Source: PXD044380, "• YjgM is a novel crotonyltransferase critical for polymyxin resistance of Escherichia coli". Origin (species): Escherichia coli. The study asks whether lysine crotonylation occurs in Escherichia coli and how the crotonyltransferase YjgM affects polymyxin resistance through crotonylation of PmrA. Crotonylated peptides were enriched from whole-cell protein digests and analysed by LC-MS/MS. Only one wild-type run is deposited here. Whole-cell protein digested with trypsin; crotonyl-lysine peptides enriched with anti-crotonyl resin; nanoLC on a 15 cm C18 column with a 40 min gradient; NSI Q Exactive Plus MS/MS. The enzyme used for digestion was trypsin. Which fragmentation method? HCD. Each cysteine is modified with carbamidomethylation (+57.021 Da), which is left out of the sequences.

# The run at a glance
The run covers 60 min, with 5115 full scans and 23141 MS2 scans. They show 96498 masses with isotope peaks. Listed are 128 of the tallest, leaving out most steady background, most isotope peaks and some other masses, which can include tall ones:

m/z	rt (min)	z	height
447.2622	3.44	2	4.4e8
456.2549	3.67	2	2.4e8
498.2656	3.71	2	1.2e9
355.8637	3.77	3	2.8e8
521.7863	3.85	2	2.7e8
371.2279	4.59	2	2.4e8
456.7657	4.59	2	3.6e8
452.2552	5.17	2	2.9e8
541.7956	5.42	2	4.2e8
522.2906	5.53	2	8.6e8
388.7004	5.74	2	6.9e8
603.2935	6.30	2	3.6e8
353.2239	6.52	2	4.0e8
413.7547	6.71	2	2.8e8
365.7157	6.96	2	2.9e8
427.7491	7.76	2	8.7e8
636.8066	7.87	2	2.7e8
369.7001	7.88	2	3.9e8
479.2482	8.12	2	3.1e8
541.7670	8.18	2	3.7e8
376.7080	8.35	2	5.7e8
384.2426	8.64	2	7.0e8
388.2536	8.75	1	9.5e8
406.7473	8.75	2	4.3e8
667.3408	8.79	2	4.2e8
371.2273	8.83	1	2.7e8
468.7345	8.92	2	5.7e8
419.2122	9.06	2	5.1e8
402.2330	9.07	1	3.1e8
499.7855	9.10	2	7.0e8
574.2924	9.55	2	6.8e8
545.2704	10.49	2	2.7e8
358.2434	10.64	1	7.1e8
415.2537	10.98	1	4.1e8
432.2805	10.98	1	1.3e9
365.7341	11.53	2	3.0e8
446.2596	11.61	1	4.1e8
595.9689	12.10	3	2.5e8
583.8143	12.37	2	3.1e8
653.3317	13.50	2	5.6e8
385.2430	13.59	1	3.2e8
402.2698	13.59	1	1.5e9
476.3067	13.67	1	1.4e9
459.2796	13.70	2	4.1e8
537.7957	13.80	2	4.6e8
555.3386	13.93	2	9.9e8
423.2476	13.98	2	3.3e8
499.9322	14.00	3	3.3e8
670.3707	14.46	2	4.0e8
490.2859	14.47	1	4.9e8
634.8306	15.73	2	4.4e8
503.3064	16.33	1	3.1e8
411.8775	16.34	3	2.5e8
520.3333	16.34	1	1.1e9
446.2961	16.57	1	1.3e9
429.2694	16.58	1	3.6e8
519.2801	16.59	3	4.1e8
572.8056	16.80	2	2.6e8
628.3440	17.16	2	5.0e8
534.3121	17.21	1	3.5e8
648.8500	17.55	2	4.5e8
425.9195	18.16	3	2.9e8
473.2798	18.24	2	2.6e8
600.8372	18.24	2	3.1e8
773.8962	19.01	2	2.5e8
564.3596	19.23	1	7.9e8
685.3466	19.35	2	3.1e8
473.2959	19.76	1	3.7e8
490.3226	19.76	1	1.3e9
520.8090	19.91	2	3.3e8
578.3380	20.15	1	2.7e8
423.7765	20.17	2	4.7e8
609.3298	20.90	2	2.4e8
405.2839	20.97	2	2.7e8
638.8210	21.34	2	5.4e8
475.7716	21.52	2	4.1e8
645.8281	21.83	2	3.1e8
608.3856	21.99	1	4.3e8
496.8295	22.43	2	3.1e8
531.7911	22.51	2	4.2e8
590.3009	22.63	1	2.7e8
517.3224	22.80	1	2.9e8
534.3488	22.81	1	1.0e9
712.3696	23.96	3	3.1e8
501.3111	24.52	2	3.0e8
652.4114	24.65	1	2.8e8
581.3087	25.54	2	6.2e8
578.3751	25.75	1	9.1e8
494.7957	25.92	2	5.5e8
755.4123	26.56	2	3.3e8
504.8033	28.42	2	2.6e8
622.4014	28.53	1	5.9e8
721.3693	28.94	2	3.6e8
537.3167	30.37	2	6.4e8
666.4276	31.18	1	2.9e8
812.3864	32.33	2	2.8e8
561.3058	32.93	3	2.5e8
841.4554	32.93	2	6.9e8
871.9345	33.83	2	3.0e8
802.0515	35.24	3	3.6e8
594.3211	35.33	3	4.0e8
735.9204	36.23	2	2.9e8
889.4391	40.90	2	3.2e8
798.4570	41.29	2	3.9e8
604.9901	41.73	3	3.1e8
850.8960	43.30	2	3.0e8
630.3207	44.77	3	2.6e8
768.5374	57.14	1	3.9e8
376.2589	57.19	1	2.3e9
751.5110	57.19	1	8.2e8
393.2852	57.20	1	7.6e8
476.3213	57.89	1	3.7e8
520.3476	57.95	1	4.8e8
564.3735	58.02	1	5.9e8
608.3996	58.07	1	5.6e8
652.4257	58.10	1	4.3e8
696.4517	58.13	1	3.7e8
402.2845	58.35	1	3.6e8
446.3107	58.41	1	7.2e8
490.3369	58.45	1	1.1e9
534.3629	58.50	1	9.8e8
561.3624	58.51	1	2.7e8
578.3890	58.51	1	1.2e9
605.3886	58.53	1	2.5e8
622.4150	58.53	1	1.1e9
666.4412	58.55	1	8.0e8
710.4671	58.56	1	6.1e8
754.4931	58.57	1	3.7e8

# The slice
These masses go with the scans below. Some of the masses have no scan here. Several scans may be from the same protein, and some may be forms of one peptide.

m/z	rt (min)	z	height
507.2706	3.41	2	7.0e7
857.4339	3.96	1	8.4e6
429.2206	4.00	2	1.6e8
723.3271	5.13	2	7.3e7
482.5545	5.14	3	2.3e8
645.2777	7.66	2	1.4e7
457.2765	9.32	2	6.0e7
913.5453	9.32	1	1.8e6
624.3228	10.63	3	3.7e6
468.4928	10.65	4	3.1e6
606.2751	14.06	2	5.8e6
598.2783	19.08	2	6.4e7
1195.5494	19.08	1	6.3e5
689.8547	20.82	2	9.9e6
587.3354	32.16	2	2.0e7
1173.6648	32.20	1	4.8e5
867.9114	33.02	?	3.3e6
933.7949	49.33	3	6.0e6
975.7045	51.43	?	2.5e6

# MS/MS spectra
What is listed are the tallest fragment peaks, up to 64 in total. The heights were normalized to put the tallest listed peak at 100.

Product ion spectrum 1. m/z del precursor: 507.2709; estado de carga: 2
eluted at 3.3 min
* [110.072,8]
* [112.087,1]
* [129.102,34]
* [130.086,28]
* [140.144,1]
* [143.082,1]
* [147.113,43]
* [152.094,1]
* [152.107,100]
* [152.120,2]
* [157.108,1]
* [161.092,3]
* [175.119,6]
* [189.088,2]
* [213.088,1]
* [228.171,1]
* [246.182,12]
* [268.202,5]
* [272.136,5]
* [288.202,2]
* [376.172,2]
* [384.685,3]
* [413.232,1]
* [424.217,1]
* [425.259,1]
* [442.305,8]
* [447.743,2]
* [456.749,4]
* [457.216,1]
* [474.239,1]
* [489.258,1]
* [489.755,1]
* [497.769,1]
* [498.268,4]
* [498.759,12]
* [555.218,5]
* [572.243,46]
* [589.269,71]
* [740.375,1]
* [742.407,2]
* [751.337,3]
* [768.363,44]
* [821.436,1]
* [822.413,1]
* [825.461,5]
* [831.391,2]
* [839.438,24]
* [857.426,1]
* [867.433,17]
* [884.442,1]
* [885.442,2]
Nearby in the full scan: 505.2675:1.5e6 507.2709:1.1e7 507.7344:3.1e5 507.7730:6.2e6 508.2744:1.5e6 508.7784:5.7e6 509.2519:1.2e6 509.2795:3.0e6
Ion assignments: 112.087 = imm(R-NH3), 129.102 = y(1)-H2O, 130.086 = y(1)-NH3, 147.113 = y(1), 228.171 = y(2)-H2O, 246.182 = y(2), 272.136 = b(2), 376.172 = b(6)-NH3++, 384.685 = b(6)++, 442.305 = y(3), 457.216 = b(4), 498.268 = prec-H2O++, 498.759 = prec-NH3++, 555.218 = b(5)-NH3, 572.243 = b(5), 742.407 = y(6), 751.337 = b(6)-NH3, 768.363 = b(6), 839.438 = a(7), 867.433 = b(7)
Proposed sequence: RDANDK[+68.0262]VK 99%
From: Ribosome-recycling factor (frr, P0A807)

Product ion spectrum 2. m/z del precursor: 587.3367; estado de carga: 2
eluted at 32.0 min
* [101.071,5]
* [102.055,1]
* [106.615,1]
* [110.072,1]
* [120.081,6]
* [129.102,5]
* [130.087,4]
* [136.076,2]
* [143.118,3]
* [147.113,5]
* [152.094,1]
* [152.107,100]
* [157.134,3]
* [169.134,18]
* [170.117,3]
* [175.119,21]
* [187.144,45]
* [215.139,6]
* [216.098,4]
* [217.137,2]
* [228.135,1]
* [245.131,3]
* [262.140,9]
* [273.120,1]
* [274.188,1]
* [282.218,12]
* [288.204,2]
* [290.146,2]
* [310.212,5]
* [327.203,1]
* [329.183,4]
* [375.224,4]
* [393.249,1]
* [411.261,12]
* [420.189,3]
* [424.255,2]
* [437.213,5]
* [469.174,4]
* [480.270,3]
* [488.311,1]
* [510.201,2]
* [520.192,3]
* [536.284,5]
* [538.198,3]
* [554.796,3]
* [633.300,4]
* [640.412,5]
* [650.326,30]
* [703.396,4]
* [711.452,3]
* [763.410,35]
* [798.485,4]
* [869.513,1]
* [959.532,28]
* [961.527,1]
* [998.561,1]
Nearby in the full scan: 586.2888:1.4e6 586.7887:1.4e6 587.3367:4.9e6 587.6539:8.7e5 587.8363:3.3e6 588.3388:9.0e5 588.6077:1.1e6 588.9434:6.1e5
Ion assignments: 120.081 = imm(F), 175.119 = y(1), 187.144 = a(2), 215.139 = b(2), 228.135 = internal IN, 273.120 = y(2)-NH3, 282.218 = internal LK[+68.0262]-CO, 290.146 = y(2), 310.212 = internal LK[+68.0262], 327.203 = internal INV, 393.249 = b(3)-H2O, 411.261 = b(3), 420.189 = y(3)-NH3, 424.255 = internal K[+68.0262]IN, 437.213 = y(3), 480.270 = y(7)++, 536.284 = y(4), 633.300 = y(5)-NH3, 650.326 = y(5), 763.410 = y(6), 959.532 = y(7)
Proposed sequence: TLK[+68.0262]INVFDR 99%
From: Ribosome-recycling factor (frr, P0A807)

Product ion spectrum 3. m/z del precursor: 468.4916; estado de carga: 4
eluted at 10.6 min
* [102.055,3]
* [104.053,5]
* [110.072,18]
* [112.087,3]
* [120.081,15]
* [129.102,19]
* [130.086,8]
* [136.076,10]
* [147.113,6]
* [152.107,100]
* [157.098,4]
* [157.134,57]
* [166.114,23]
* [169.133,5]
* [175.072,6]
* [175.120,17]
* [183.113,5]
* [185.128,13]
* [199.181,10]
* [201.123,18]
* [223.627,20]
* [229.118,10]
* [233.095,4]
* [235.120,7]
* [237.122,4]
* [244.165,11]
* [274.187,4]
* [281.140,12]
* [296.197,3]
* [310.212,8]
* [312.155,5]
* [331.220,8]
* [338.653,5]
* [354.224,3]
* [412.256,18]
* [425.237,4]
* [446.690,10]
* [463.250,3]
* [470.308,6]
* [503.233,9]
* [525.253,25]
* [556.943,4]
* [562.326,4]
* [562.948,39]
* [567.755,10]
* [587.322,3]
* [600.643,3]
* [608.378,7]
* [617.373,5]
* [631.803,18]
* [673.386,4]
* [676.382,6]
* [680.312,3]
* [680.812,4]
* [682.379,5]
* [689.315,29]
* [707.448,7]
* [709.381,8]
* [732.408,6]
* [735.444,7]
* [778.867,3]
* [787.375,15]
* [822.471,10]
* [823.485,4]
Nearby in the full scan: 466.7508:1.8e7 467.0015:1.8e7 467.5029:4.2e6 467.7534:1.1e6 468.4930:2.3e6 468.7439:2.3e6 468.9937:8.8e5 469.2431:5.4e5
Ion assignments: 102.055 = imm(E), 112.087 = imm(R-NH3), 157.134 = a(2), 166.114 = y(2)++, 175.120 = y(1), 183.113 = internal IS-H2O, 185.128 = b(2), 201.123 = internal IS, 223.627 = y(3)++, 281.140 = y(4)++, 310.212 = internal LK[+68.0262], 312.155 = internal K[+68.0262]D, 331.220 = y(2), 338.653 = y(5)++, 425.237 = b(7)-NH3++, 446.690 = y(7)++, 503.233 = y(8)++, 525.253 = y(12)+++, 562.948 = y(13)+++, 567.755 = y(9)++, 600.643 = y(14)+++, 631.803 = y(10)++, 680.312 = y(11)-H2O++, 680.812 = y(11)-H2O++ iso1, 689.315 = y(11)++, 778.867 = y(12)-NH3++, 787.375 = y(12)++
Proposed sequence: ALLK[+68.0262]DKEISEDDDRR 99%
From: Ribosome-recycling factor (frr, P0A807)

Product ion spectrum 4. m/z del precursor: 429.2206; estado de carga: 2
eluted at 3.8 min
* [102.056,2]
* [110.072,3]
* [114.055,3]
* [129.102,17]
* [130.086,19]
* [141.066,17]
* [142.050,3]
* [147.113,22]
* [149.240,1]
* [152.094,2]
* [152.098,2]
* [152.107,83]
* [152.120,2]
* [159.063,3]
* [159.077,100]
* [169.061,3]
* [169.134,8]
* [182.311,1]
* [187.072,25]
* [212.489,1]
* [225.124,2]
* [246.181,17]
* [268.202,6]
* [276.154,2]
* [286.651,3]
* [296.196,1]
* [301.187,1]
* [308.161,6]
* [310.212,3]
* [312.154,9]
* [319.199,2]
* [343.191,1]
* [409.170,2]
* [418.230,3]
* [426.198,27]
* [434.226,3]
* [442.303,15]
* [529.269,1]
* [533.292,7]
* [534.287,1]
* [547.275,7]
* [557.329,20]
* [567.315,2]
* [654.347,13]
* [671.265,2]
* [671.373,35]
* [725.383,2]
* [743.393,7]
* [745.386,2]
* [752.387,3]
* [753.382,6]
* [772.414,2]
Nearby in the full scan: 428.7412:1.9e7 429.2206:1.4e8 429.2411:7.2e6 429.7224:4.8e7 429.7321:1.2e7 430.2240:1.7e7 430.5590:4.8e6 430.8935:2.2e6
Against scan 1, this peptide measures about 156.10 Da lighter. The peaks in common include that scan's y(1), y(2) and y(3).
Ion assignments: 129.102 = y(1)-H2O, 130.086 = y(1)-NH3, 147.113 = y(1), 159.077 = a(2), 169.061 = b(2)-H2O, 187.072 = b(2), 246.181 = y(2), 268.202 = internal K[+68.0262]V-CO, 296.196 = internal K[+68.0262]V, 312.154 = internal DK[+68.0262], 426.198 = internal NDK[+68.0262], 442.303 = y(3), 557.329 = y(4), 654.347 = y(5)-NH3, 671.373 = y(5), 725.383 = y(6)-NH3
Proposed sequence: DANDK[+68.0262]VK 99%
From: Ribosome-recycling factor (frr, P0A807)

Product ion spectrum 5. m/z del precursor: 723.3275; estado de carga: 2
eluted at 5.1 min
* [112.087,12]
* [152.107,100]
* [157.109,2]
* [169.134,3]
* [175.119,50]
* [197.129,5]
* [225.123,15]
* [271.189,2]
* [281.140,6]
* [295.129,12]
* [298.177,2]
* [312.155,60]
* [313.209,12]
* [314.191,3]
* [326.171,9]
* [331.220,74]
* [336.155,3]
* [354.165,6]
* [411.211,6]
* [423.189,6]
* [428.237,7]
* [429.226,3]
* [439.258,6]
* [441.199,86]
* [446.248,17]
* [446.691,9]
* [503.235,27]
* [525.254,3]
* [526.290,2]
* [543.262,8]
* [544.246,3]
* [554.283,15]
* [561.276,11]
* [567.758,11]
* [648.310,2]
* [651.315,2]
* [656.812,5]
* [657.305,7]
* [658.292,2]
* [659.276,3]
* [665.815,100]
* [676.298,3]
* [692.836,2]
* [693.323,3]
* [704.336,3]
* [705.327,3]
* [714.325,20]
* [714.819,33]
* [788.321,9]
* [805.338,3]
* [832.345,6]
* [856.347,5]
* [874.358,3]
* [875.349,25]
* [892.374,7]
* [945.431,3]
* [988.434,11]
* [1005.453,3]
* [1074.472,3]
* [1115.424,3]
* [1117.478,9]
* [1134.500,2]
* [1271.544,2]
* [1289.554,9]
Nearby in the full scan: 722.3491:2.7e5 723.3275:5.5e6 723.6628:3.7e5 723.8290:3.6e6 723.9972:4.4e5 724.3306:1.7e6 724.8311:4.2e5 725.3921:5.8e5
Relative to scan 3, the neutral mass is about 425.30 Da lighter. Shared peaks include that scan's y(1), y(2), y(7)++, y(8)++ and y(9)++.
Ion assignments: 112.087 = imm(R-NH3), 157.109 = y(1)-H2O, 175.119 = y(1), 295.129 = b(2)-NH3, 298.177 = internal K[+68.0262]E-CO, 312.155 = b(2), 313.209 = y(2)-H2O, 314.191 = y(2)-NH3, 326.171 = internal K[+68.0262]E, 331.220 = y(2), 423.189 = b(3)-H2O, 428.237 = y(3)-H2O, 429.226 = y(3)-NH3, 439.258 = internal K[+68.0262]EI, 441.199 = b(3), 446.248 = y(3), 446.691 = y(7)++, 503.235 = y(8)++, 526.290 = a(4), 543.262 = y(4)-H2O, 544.246 = y(4)-NH3, 554.283 = b(4), 561.276 = y(4), 567.758 = y(9)++, 656.812 = y(10)-H2O++, 657.305 = y(10)-NH3++, 658.292 = y(5)-H2O, 659.276 = y(5)-NH3, 665.815 = y(10)++, 676.298 = y(5), 714.325 = prec-H2O++, 714.819 = prec-NH3++, 788.321 = y(6)-NH3, 805.338 = y(6), 874.358 = y(7)-H2O, 875.349 = y(7)-NH3, 892.374 = y(7), 988.434 = y(8)-NH3, 1005.453 = y(8), 1115.424 = b(9), 1117.478 = y(9)-NH3, 1134.500 = y(9), 1271.544 = b(10)
Proposed sequence: DK[+68.0262]EISEDDDRR 99%
From: Ribosome-recycling factor (frr, P0A807)

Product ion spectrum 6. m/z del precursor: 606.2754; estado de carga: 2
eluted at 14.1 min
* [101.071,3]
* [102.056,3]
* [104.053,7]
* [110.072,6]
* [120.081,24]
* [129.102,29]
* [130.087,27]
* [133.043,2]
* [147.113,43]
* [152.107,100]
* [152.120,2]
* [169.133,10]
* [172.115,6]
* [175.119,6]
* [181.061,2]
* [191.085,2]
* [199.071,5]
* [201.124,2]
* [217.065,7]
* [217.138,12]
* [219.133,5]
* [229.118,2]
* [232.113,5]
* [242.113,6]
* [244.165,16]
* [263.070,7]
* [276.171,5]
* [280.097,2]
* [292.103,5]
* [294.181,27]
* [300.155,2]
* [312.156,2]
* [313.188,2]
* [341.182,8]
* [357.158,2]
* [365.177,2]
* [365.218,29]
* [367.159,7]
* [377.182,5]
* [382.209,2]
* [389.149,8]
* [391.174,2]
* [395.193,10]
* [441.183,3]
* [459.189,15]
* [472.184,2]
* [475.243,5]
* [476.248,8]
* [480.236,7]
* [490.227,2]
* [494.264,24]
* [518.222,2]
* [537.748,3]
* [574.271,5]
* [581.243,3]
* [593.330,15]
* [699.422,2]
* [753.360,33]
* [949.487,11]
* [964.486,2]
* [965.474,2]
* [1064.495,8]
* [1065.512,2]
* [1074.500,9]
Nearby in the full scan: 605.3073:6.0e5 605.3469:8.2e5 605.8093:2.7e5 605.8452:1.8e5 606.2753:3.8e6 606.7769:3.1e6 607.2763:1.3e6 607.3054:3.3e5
Ion assignments: 102.056 = imm(E), 104.053 = imm(M), 120.081 = imm(F), 129.102 = y(1)-H2O, 130.087 = y(1)-NH3, 133.043 = imm(C(cam)), 147.113 = y(1), 199.071 = b(2)-CH4SO, 201.124 = internal VE-CO, 229.118 = internal VE, 263.070 = b(2), 276.171 = y(2)-H2O, 294.181 = y(2), 300.155 = internal VEA, 312.156 = internal DK[+68.0262], 357.158 = internal K[+68.0262]C, 365.218 = y(3), 377.182 = y(6)++, 389.149 = internal CVE, 395.193 = b(3)-CH4SO, 441.183 = b(3)-H2O, 459.189 = b(3), 472.184 = internal DK[+68.0262]C, 475.243 = y(7)++, 476.248 = y(4)-H2O, 494.264 = y(4), 593.330 = y(5), 753.360 = y(6), 949.487 = y(7), 1064.495 = y(8)
Proposed sequence: M[+15.9949]DK[+68.0262]CVEAFK 99%
From: Ribosome-recycling factor (frr, P0A807)

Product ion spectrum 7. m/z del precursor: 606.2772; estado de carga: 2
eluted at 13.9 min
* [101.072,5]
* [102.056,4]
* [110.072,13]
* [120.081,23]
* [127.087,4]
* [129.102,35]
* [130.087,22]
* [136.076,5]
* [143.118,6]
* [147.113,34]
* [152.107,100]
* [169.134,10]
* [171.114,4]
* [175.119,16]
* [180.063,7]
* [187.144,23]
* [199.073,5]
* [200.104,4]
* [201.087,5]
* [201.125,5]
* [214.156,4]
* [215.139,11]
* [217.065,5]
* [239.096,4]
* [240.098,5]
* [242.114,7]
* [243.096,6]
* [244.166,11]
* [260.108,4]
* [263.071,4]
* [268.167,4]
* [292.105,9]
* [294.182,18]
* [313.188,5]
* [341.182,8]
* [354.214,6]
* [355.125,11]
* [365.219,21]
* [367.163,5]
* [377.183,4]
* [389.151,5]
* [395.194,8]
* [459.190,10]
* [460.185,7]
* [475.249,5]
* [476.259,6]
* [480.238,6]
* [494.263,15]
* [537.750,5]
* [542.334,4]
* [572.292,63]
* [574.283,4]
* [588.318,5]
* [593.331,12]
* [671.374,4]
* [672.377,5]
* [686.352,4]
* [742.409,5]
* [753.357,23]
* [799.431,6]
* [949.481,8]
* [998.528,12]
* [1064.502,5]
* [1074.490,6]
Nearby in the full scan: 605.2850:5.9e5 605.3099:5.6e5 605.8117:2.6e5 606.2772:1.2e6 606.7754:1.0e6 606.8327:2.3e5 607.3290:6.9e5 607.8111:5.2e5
Same precursor as scan 6 and at about the same time. Shared peaks include that scan's y(3), y(4), y(5), y(6), y(6)++, y(7), y(7)++ and y(8).
Ion assignments: 102.056 = imm(E), 120.081 = imm(F), 129.102 = y(1)-H2O, 130.087 = y(1)-NH3, 147.113 = y(1), 199.073 = b(2)-CH4SO, 263.071 = b(2), 294.182 = y(2), 365.219 = y(3), 377.183 = y(6)++, 389.151 = internal CVE, 395.194 = b(3)-CH4SO, 459.190 = b(3), 460.185 = internal CVEA, 475.249 = y(7)++, 476.259 = y(4)-H2O, 494.263 = y(4), 593.331 = y(5), 753.357 = y(6), 949.481 = y(7), 1064.502 = y(8)
Proposed sequence: M[+15.9949]DK[+68.0262]CVEAFK 99%
From: Ribosome-recycling factor (frr, P0A807)

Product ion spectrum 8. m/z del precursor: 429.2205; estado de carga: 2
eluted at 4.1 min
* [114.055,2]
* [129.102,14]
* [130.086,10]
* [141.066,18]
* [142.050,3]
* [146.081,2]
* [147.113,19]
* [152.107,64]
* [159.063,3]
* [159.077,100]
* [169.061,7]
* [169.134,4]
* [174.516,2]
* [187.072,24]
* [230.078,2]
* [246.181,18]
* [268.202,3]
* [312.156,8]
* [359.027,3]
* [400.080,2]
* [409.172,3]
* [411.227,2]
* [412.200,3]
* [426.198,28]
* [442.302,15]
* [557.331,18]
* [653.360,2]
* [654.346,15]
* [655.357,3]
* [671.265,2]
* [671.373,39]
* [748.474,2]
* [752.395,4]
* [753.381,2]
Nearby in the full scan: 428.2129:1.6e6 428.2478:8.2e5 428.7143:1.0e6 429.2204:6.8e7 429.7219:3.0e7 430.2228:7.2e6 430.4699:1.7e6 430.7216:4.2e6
Same precursor as scan 4 and at about the same time. Recurring here: scan 4's b(2), y(1), y(2), y(3), y(4) and y(5).
Ion assignments: 129.102 = y(1)-H2O, 130.086 = y(1)-NH3, 147.113 = y(1), 159.077 = a(2), 169.061 = b(2)-H2O, 187.072 = b(2), 230.078 = internal ND, 246.181 = y(2), 312.156 = internal DK[+68.0262], 411.227 = internal DK[+68.0262]V, 426.198 = internal NDK[+68.0262], 442.302 = y(3), 557.331 = y(4), 653.360 = y(5)-H2O, 654.346 = y(5)-NH3, 671.373 = y(5)
Proposed sequence: DANDK[+68.0262]VK 99%
From: Ribosome-recycling factor (frr, P0A807)

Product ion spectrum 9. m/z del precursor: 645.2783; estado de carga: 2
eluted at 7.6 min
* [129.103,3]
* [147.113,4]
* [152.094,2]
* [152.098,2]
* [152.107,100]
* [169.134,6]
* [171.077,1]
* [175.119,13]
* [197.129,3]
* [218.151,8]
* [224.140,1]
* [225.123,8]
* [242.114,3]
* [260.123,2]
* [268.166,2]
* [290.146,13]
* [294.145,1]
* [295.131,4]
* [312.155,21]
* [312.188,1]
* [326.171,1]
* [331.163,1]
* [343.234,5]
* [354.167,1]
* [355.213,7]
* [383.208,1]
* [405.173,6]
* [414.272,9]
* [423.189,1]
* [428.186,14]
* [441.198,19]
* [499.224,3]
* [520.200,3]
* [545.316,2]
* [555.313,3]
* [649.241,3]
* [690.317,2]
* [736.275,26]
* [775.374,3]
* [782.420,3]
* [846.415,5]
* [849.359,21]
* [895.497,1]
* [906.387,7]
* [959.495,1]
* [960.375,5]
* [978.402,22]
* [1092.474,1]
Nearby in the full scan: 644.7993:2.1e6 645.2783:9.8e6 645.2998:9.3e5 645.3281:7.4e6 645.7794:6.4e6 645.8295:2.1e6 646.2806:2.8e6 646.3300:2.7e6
Relative to scan 5, the neutral mass is about 156.10 Da lighter. Shared peaks include that scan's b(2), b(3) and y(1). Moved by the same mass: that scan's y(3) to 290.146 (y(2) here), y(4) to 405.173 (y(3) here), y(5) to 520.200 (y(4) here), y(6) to 649.241 (y(5) here), y(7) to 736.275 (y(6) here).
Ion assignments: 175.119 = y(1), 290.146 = y(2), 294.145 = b(2)-H2O, 295.131 = b(2)-NH3, 312.155 = b(2), 326.171 = internal K[+68.0262]E, 405.173 = y(3), 423.189 = b(3)-H2O, 441.198 = b(3), 520.200 = y(4), 649.241 = y(5), 736.275 = y(6), 849.359 = y(7), 978.402 = y(8)
Proposed sequence: DK[+68.0262]EISEDDDR 99%
From: Ribosome-recycling factor (frr, P0A807)

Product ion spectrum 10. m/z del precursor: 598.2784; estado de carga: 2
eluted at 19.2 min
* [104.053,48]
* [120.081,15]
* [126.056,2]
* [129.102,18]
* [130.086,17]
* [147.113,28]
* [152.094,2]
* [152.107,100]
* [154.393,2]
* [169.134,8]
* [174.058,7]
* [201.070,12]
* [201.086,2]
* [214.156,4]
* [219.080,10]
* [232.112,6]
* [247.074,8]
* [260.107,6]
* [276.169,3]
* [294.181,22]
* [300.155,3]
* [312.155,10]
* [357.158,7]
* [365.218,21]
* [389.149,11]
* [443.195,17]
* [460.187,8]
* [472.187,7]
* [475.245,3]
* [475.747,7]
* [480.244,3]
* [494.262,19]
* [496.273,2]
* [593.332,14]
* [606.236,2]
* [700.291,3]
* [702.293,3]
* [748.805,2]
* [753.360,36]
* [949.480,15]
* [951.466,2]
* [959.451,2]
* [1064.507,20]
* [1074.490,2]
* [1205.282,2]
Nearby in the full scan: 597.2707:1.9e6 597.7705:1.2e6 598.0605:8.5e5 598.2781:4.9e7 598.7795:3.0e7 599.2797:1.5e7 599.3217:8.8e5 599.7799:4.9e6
Compared with scan 6, this peptide measures about 15.99 Da lighter. The peaks in common include that scan's y(2), y(3), y(4), y(5), y(6), y(7), y(7)++ and y(8). Moved by the same mass: that scan's b(2) to 247.074, b(3) to 443.195.
Ion assignments: 104.053 = imm(M), 120.081 = imm(F), 129.102 = y(1)-H2O, 130.086 = y(1)-NH3, 147.113 = y(1), 201.086 = internal EA, 219.080 = a(2), 232.112 = internal CV-CO, 247.074 = b(2), 260.107 = internal CV, 276.169 = y(2)-H2O, 294.181 = y(2), 300.155 = internal VEA, 312.155 = internal DK[+68.0262], 357.158 = internal K[+68.0262]C, 365.218 = y(3), 389.149 = internal CVE, 443.195 = b(3), 460.187 = internal CVEA, 472.187 = internal DK[+68.0262]C, 475.245 = y(7)++, 494.262 = y(4), 593.332 = y(5), 702.293 = b(5), 753.360 = y(6), 949.480 = y(7), 1064.507 = y(8)
Proposed sequence: MDK[+68.0262]CVEAFK 99%
From: Ribosome-recycling factor (frr, P0A807)

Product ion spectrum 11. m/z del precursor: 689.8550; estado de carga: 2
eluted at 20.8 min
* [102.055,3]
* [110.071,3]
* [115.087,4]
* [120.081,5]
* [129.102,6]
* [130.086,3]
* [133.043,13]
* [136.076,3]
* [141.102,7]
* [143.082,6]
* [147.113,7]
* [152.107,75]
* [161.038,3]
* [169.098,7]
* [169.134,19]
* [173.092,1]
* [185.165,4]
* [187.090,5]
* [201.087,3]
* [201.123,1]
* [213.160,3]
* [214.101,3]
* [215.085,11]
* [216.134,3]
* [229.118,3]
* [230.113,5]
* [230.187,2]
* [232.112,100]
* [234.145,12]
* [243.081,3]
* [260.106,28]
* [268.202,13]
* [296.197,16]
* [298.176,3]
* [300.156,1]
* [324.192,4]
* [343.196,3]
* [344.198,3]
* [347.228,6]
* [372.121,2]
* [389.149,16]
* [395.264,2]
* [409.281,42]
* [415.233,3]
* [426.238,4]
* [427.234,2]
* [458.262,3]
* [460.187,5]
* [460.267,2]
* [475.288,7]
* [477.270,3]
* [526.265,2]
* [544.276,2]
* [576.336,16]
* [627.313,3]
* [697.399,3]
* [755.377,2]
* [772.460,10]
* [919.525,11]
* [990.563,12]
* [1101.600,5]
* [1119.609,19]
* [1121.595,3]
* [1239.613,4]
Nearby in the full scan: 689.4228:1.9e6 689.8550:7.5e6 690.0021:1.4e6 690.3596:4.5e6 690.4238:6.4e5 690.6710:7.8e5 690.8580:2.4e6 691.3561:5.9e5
Ion assignments: 102.055 = imm(E), 120.081 = imm(F), 129.102 = y(1)-H2O, 130.086 = y(1)-NH3, 133.043 = a(1), 147.113 = y(1), 173.092 = internal EA-CO, 201.087 = internal EA, 201.123 = internal IS, 216.134 = y(2)-H2O, 229.118 = internal VE, 230.113 = internal TQ, 232.112 = a(2), 234.145 = y(2), 260.106 = b(2), 298.176 = internal K[+68.0262]T, 300.156 = internal VEA, 343.196 = internal TQI, 344.198 = internal FK[+68.0262], 347.228 = y(3), 389.149 = b(3), 415.233 = internal AFK[+68.0262], 426.238 = internal K[+68.0262]TQ, 458.262 = y(4)-NH3, 460.187 = b(4), 460.267 = y(7)++, 475.288 = y(4), 544.276 = internal EAFK[+68.0262], 576.336 = y(5), 772.460 = y(6), 919.525 = y(7), 990.563 = y(8), 1101.600 = y(9)-H2O, 1119.609 = y(9)
Proposed sequence: CVEAFK[+68.0262]TQISK 99%
From: Ribosome-recycling factor (frr, P0A807)

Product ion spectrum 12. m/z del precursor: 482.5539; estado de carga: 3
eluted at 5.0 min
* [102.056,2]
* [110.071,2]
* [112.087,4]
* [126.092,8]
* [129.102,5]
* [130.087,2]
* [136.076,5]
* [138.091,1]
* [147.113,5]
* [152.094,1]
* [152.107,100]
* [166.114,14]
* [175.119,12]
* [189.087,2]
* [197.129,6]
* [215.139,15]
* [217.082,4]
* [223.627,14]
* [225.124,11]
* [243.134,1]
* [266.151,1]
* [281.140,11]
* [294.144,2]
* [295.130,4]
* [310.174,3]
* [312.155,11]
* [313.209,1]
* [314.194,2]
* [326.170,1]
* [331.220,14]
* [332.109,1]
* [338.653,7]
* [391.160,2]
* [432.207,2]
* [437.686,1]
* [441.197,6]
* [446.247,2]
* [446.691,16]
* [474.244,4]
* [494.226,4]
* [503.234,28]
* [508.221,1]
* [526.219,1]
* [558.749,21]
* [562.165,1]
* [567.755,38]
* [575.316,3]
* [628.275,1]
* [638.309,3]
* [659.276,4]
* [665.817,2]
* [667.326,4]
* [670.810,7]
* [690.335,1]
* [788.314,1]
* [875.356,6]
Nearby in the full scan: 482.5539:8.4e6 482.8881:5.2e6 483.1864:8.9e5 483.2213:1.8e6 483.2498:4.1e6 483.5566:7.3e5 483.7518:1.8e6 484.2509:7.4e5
The same neutral mass as scan 5, in a different charge state and at about the same time. The peaks in common include scan 5's b(3), y(1), y(2), y(3), y(7)++, y(8)++, y(9)++ and y(10)++.
Ion assignments: 102.056 = imm(E), 112.087 = imm(R-NH3), 166.114 = y(2)++, 175.119 = y(1), 189.087 = internal SE-CO, 215.139 = internal EI-CO, 217.082 = internal SE, 223.627 = y(3)++, 225.124 = internal EI-H2O, 243.134 = internal EI, 281.140 = y(4)++, 294.144 = b(2)-H2O, 295.130 = b(2)-NH3, 312.155 = b(2), 313.209 = y(2)-H2O, 314.194 = y(2)-NH3, 326.170 = internal K[+68.0262]E, 331.220 = y(2), 332.109 = internal SED, 338.653 = y(5)++, 437.686 = y(7)-H2O++, 441.197 = b(3), 446.247 = y(3), 446.691 = y(7)++, 494.226 = y(8)-H2O++, 503.234 = y(8)++, 558.749 = y(9)-H2O++, 567.755 = y(9)++, 659.276 = y(5)-NH3, 665.817 = y(10)++, 788.314 = y(6)-NH3, 875.356 = y(7)-NH3
Proposed sequence: DK[+68.0262]EISEDDDRR 99%
From: Ribosome-recycling factor (frr, P0A807)

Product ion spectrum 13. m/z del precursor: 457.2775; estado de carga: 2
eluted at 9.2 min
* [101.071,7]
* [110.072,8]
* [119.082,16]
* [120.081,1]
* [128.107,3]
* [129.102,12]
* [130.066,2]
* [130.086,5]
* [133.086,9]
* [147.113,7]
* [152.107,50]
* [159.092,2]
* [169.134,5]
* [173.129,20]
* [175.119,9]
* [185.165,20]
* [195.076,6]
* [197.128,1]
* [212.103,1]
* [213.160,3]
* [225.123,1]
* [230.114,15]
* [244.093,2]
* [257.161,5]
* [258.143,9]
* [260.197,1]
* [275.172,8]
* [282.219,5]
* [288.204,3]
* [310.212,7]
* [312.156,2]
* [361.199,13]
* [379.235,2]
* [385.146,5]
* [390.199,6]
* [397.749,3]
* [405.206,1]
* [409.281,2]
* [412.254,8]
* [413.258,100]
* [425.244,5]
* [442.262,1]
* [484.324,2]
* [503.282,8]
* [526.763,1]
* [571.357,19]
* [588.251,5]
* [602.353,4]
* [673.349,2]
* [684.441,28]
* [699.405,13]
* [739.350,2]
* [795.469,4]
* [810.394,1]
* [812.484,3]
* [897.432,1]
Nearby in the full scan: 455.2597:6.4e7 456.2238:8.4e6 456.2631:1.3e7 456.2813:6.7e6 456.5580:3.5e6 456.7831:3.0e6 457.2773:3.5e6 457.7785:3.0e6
Ion assignments: 101.071 = imm(Q), 175.119 = y(1), 212.103 = b(2)-H2O, 230.114 = b(2), 288.204 = y(2), 397.749 = y(6)-H2O++, 484.324 = y(3), 571.357 = y(4), 684.441 = y(5), 795.469 = y(6)-NH3
Proposed sequence: TQISK[+68.0262]IR 99%
From: Ribosome-recycling factor (frr, P0A807)

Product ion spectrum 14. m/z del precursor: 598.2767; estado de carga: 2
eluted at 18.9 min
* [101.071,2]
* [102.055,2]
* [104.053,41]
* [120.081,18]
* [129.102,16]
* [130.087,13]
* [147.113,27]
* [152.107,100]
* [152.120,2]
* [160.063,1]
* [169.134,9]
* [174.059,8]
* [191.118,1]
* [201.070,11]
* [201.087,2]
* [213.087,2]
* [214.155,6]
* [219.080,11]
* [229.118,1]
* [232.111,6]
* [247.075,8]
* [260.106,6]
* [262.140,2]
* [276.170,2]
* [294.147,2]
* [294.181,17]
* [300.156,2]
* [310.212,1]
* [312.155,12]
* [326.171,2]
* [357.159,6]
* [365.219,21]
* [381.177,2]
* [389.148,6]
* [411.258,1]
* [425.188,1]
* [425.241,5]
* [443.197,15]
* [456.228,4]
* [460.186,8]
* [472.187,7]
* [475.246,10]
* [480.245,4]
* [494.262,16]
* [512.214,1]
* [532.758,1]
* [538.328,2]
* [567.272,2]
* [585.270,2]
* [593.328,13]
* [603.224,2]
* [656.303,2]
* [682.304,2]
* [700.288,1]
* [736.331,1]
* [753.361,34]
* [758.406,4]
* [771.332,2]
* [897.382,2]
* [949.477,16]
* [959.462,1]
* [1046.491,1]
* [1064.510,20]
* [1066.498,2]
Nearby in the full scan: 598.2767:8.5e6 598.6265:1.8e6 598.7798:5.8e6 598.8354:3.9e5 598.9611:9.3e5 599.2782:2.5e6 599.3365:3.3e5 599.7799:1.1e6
Same precursor as scan 10 and at about the same time. Recurring here: scan 10's y(2), y(3), y(4), y(5), y(6), y(7), y(7)++ and y(8).
Ion assignments: 102.055 = imm(E), 104.053 = imm(M), 120.081 = imm(F), 129.102 = y(1)-H2O, 130.087 = y(1)-NH3, 147.113 = y(1), 201.087 = internal EA, 219.080 = a(2), 229.118 = internal VE, 232.111 = internal CV-CO, 247.075 = b(2), 260.106 = internal CV, 276.170 = y(2)-H2O, 294.181 = y(2), 300.156 = internal VEA, 312.155 = internal DK[+68.0262], 357.159 = internal K[+68.0262]C, 365.219 = y(3), 389.148 = internal CVE, 425.188 = b(3)-H2O, 443.197 = b(3), 456.228 = internal K[+68.0262]CV, 460.186 = internal CVEA, 472.187 = internal DK[+68.0262]C, 475.246 = y(7)++, 494.262 = y(4), 532.758 = y(8)++, 585.270 = internal K[+68.0262]CVE, 593.328 = y(5), 603.224 = b(4), 736.331 = y(6)-NH3, 753.361 = y(6), 949.477 = y(7), 1046.491 = y(8)-H2O, 1064.510 = y(8)
Proposed sequence: MDK[+68.0262]CVEAFK 99%
From: Ribosome-recycling factor (frr, P0A807)

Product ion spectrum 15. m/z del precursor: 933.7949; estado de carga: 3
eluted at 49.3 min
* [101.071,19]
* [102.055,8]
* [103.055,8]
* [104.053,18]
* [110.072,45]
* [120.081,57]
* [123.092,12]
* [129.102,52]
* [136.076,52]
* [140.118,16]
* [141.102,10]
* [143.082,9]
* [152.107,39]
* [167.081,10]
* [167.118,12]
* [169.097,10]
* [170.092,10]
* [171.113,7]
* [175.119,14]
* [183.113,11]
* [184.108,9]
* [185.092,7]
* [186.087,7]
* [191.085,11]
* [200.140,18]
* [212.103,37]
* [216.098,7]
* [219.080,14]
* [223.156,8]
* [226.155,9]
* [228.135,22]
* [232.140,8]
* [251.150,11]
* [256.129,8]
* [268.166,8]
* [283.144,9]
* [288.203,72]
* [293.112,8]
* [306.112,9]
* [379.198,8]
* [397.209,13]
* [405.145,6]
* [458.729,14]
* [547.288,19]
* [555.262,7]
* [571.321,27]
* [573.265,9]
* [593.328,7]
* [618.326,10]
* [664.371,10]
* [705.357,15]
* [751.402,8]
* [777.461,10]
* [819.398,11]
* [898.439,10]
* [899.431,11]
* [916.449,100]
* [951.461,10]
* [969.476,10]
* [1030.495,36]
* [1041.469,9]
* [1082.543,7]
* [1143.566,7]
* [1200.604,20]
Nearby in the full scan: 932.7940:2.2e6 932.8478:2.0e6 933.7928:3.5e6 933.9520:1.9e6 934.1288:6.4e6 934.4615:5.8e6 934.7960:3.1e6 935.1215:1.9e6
Ion assignments: 102.055 = imm(E), 104.053 = imm(M), 175.119 = y(1), 191.085 = a(2), 216.098 = internal SAG, 219.080 = b(2), 256.129 = internal SPA, 268.166 = internal PAV, 288.203 = y(2), 306.112 = b(3), 379.198 = internal EK[+68.0262]A-H2O, 397.209 = internal EK[+68.0262]A, 405.145 = internal MASD, 458.729 = y(9)++, 547.288 = y(5), 555.262 = b(6)-H2O, 573.265 = b(6), 593.328 = internal PAVEK[+68.0262], 618.326 = y(6), 664.371 = internal PAVEK[+68.0262]A, 705.357 = y(7), 819.398 = y(8), 898.439 = b(8), 899.431 = y(9)-NH3, 916.449 = y(9), 951.461 = y(19)++, 969.476 = b(9), 1030.495 = y(10), 1082.543 = b(10), 1143.566 = y(11), 1200.604 = y(12)
Proposed sequence: SMSPAVEK[+68.0262]AIMASDLGLNPNSAGSDIR 99%
From: Ribosome-recycling factor (frr, P0A807)

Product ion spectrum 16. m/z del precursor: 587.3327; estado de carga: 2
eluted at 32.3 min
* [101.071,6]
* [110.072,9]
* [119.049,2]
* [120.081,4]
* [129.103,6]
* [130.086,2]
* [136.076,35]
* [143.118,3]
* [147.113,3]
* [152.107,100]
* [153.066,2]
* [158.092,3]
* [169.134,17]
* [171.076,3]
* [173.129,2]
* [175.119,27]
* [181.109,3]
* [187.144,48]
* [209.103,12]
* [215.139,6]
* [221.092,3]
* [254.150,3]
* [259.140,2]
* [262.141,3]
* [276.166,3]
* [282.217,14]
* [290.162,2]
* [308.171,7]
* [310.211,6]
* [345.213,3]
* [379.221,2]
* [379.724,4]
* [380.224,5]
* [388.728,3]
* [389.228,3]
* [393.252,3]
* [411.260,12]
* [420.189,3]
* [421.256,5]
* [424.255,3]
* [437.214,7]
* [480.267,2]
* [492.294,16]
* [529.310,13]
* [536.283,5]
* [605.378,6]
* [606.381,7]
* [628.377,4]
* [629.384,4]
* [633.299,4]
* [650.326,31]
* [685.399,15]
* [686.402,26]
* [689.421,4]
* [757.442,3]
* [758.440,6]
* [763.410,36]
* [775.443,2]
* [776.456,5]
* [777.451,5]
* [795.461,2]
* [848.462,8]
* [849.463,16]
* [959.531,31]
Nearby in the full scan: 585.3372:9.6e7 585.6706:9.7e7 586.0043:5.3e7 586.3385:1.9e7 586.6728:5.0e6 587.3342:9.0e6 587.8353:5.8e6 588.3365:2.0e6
The same precursor as scan 2 and at about the same time. Shared peaks include that scan's b(3), y(1), y(3), y(4), y(5), y(6), y(7) and y(7)++.
Ion assignments: 120.081 = imm(F), 158.092 = y(1)-NH3, 175.119 = y(1), 187.144 = a(2), 215.139 = b(2), 393.252 = b(3)-H2O, 411.260 = b(3), 420.189 = y(3)-NH3, 424.255 = internal K[+68.0262]IN, 437.214 = y(3), 480.267 = y(7)++, 536.283 = y(4), 633.299 = y(5)-NH3, 650.326 = y(5), 763.410 = y(6), 959.531 = y(7)
Proposed sequence: TLK[+68.0262]INVFDR 99%
From: Ribosome-recycling factor (frr, P0A807)

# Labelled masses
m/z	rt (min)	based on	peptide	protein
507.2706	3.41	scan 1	RDANDK[+68.0262]VK	frr
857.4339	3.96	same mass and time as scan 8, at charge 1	DANDK[+68.0262]VK	frr
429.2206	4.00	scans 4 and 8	DANDK[+68.0262]VK	frr
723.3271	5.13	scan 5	DK[+68.0262]EISEDDDRR	frr
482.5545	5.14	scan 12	DK[+68.0262]EISEDDDRR	frr
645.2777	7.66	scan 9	DK[+68.0262]EISEDDDR	frr
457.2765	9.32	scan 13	TQISK[+68.0262]IR	frr
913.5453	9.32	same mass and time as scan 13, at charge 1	TQISK[+68.0262]IR	frr
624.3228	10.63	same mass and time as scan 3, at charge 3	ALLK[+68.0262]DKEISEDDDRR	frr
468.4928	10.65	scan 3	ALLK[+68.0262]DKEISEDDDRR	frr
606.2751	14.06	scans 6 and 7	M[+15.9949]DK[+68.0262]CVEAFK	frr
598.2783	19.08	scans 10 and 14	MDK[+68.0262]CVEAFK	frr
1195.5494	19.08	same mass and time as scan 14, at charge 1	MDK[+68.0262]CVEAFK	frr
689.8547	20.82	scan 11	CVEAFK[+68.0262]TQISK	frr
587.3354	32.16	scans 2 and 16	TLK[+68.0262]INVFDR	frr
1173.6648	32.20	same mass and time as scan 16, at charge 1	TLK[+68.0262]INVFDR	frr
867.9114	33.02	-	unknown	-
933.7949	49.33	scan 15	SMSPAVEK[+68.0262]AIMASDLGLNPNSAGSDIR	frr
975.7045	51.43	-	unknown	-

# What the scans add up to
- Scans 1, 2, 3, 4, 5, 6, 7, 8, 9, 10, 11, 12, 13, 14, 15 and 16: 10 peptides of Ribosome-recycling factor (frr, P0A807). These scans cover residues 13-28, 64-99 and 133-155 of its 185 residues.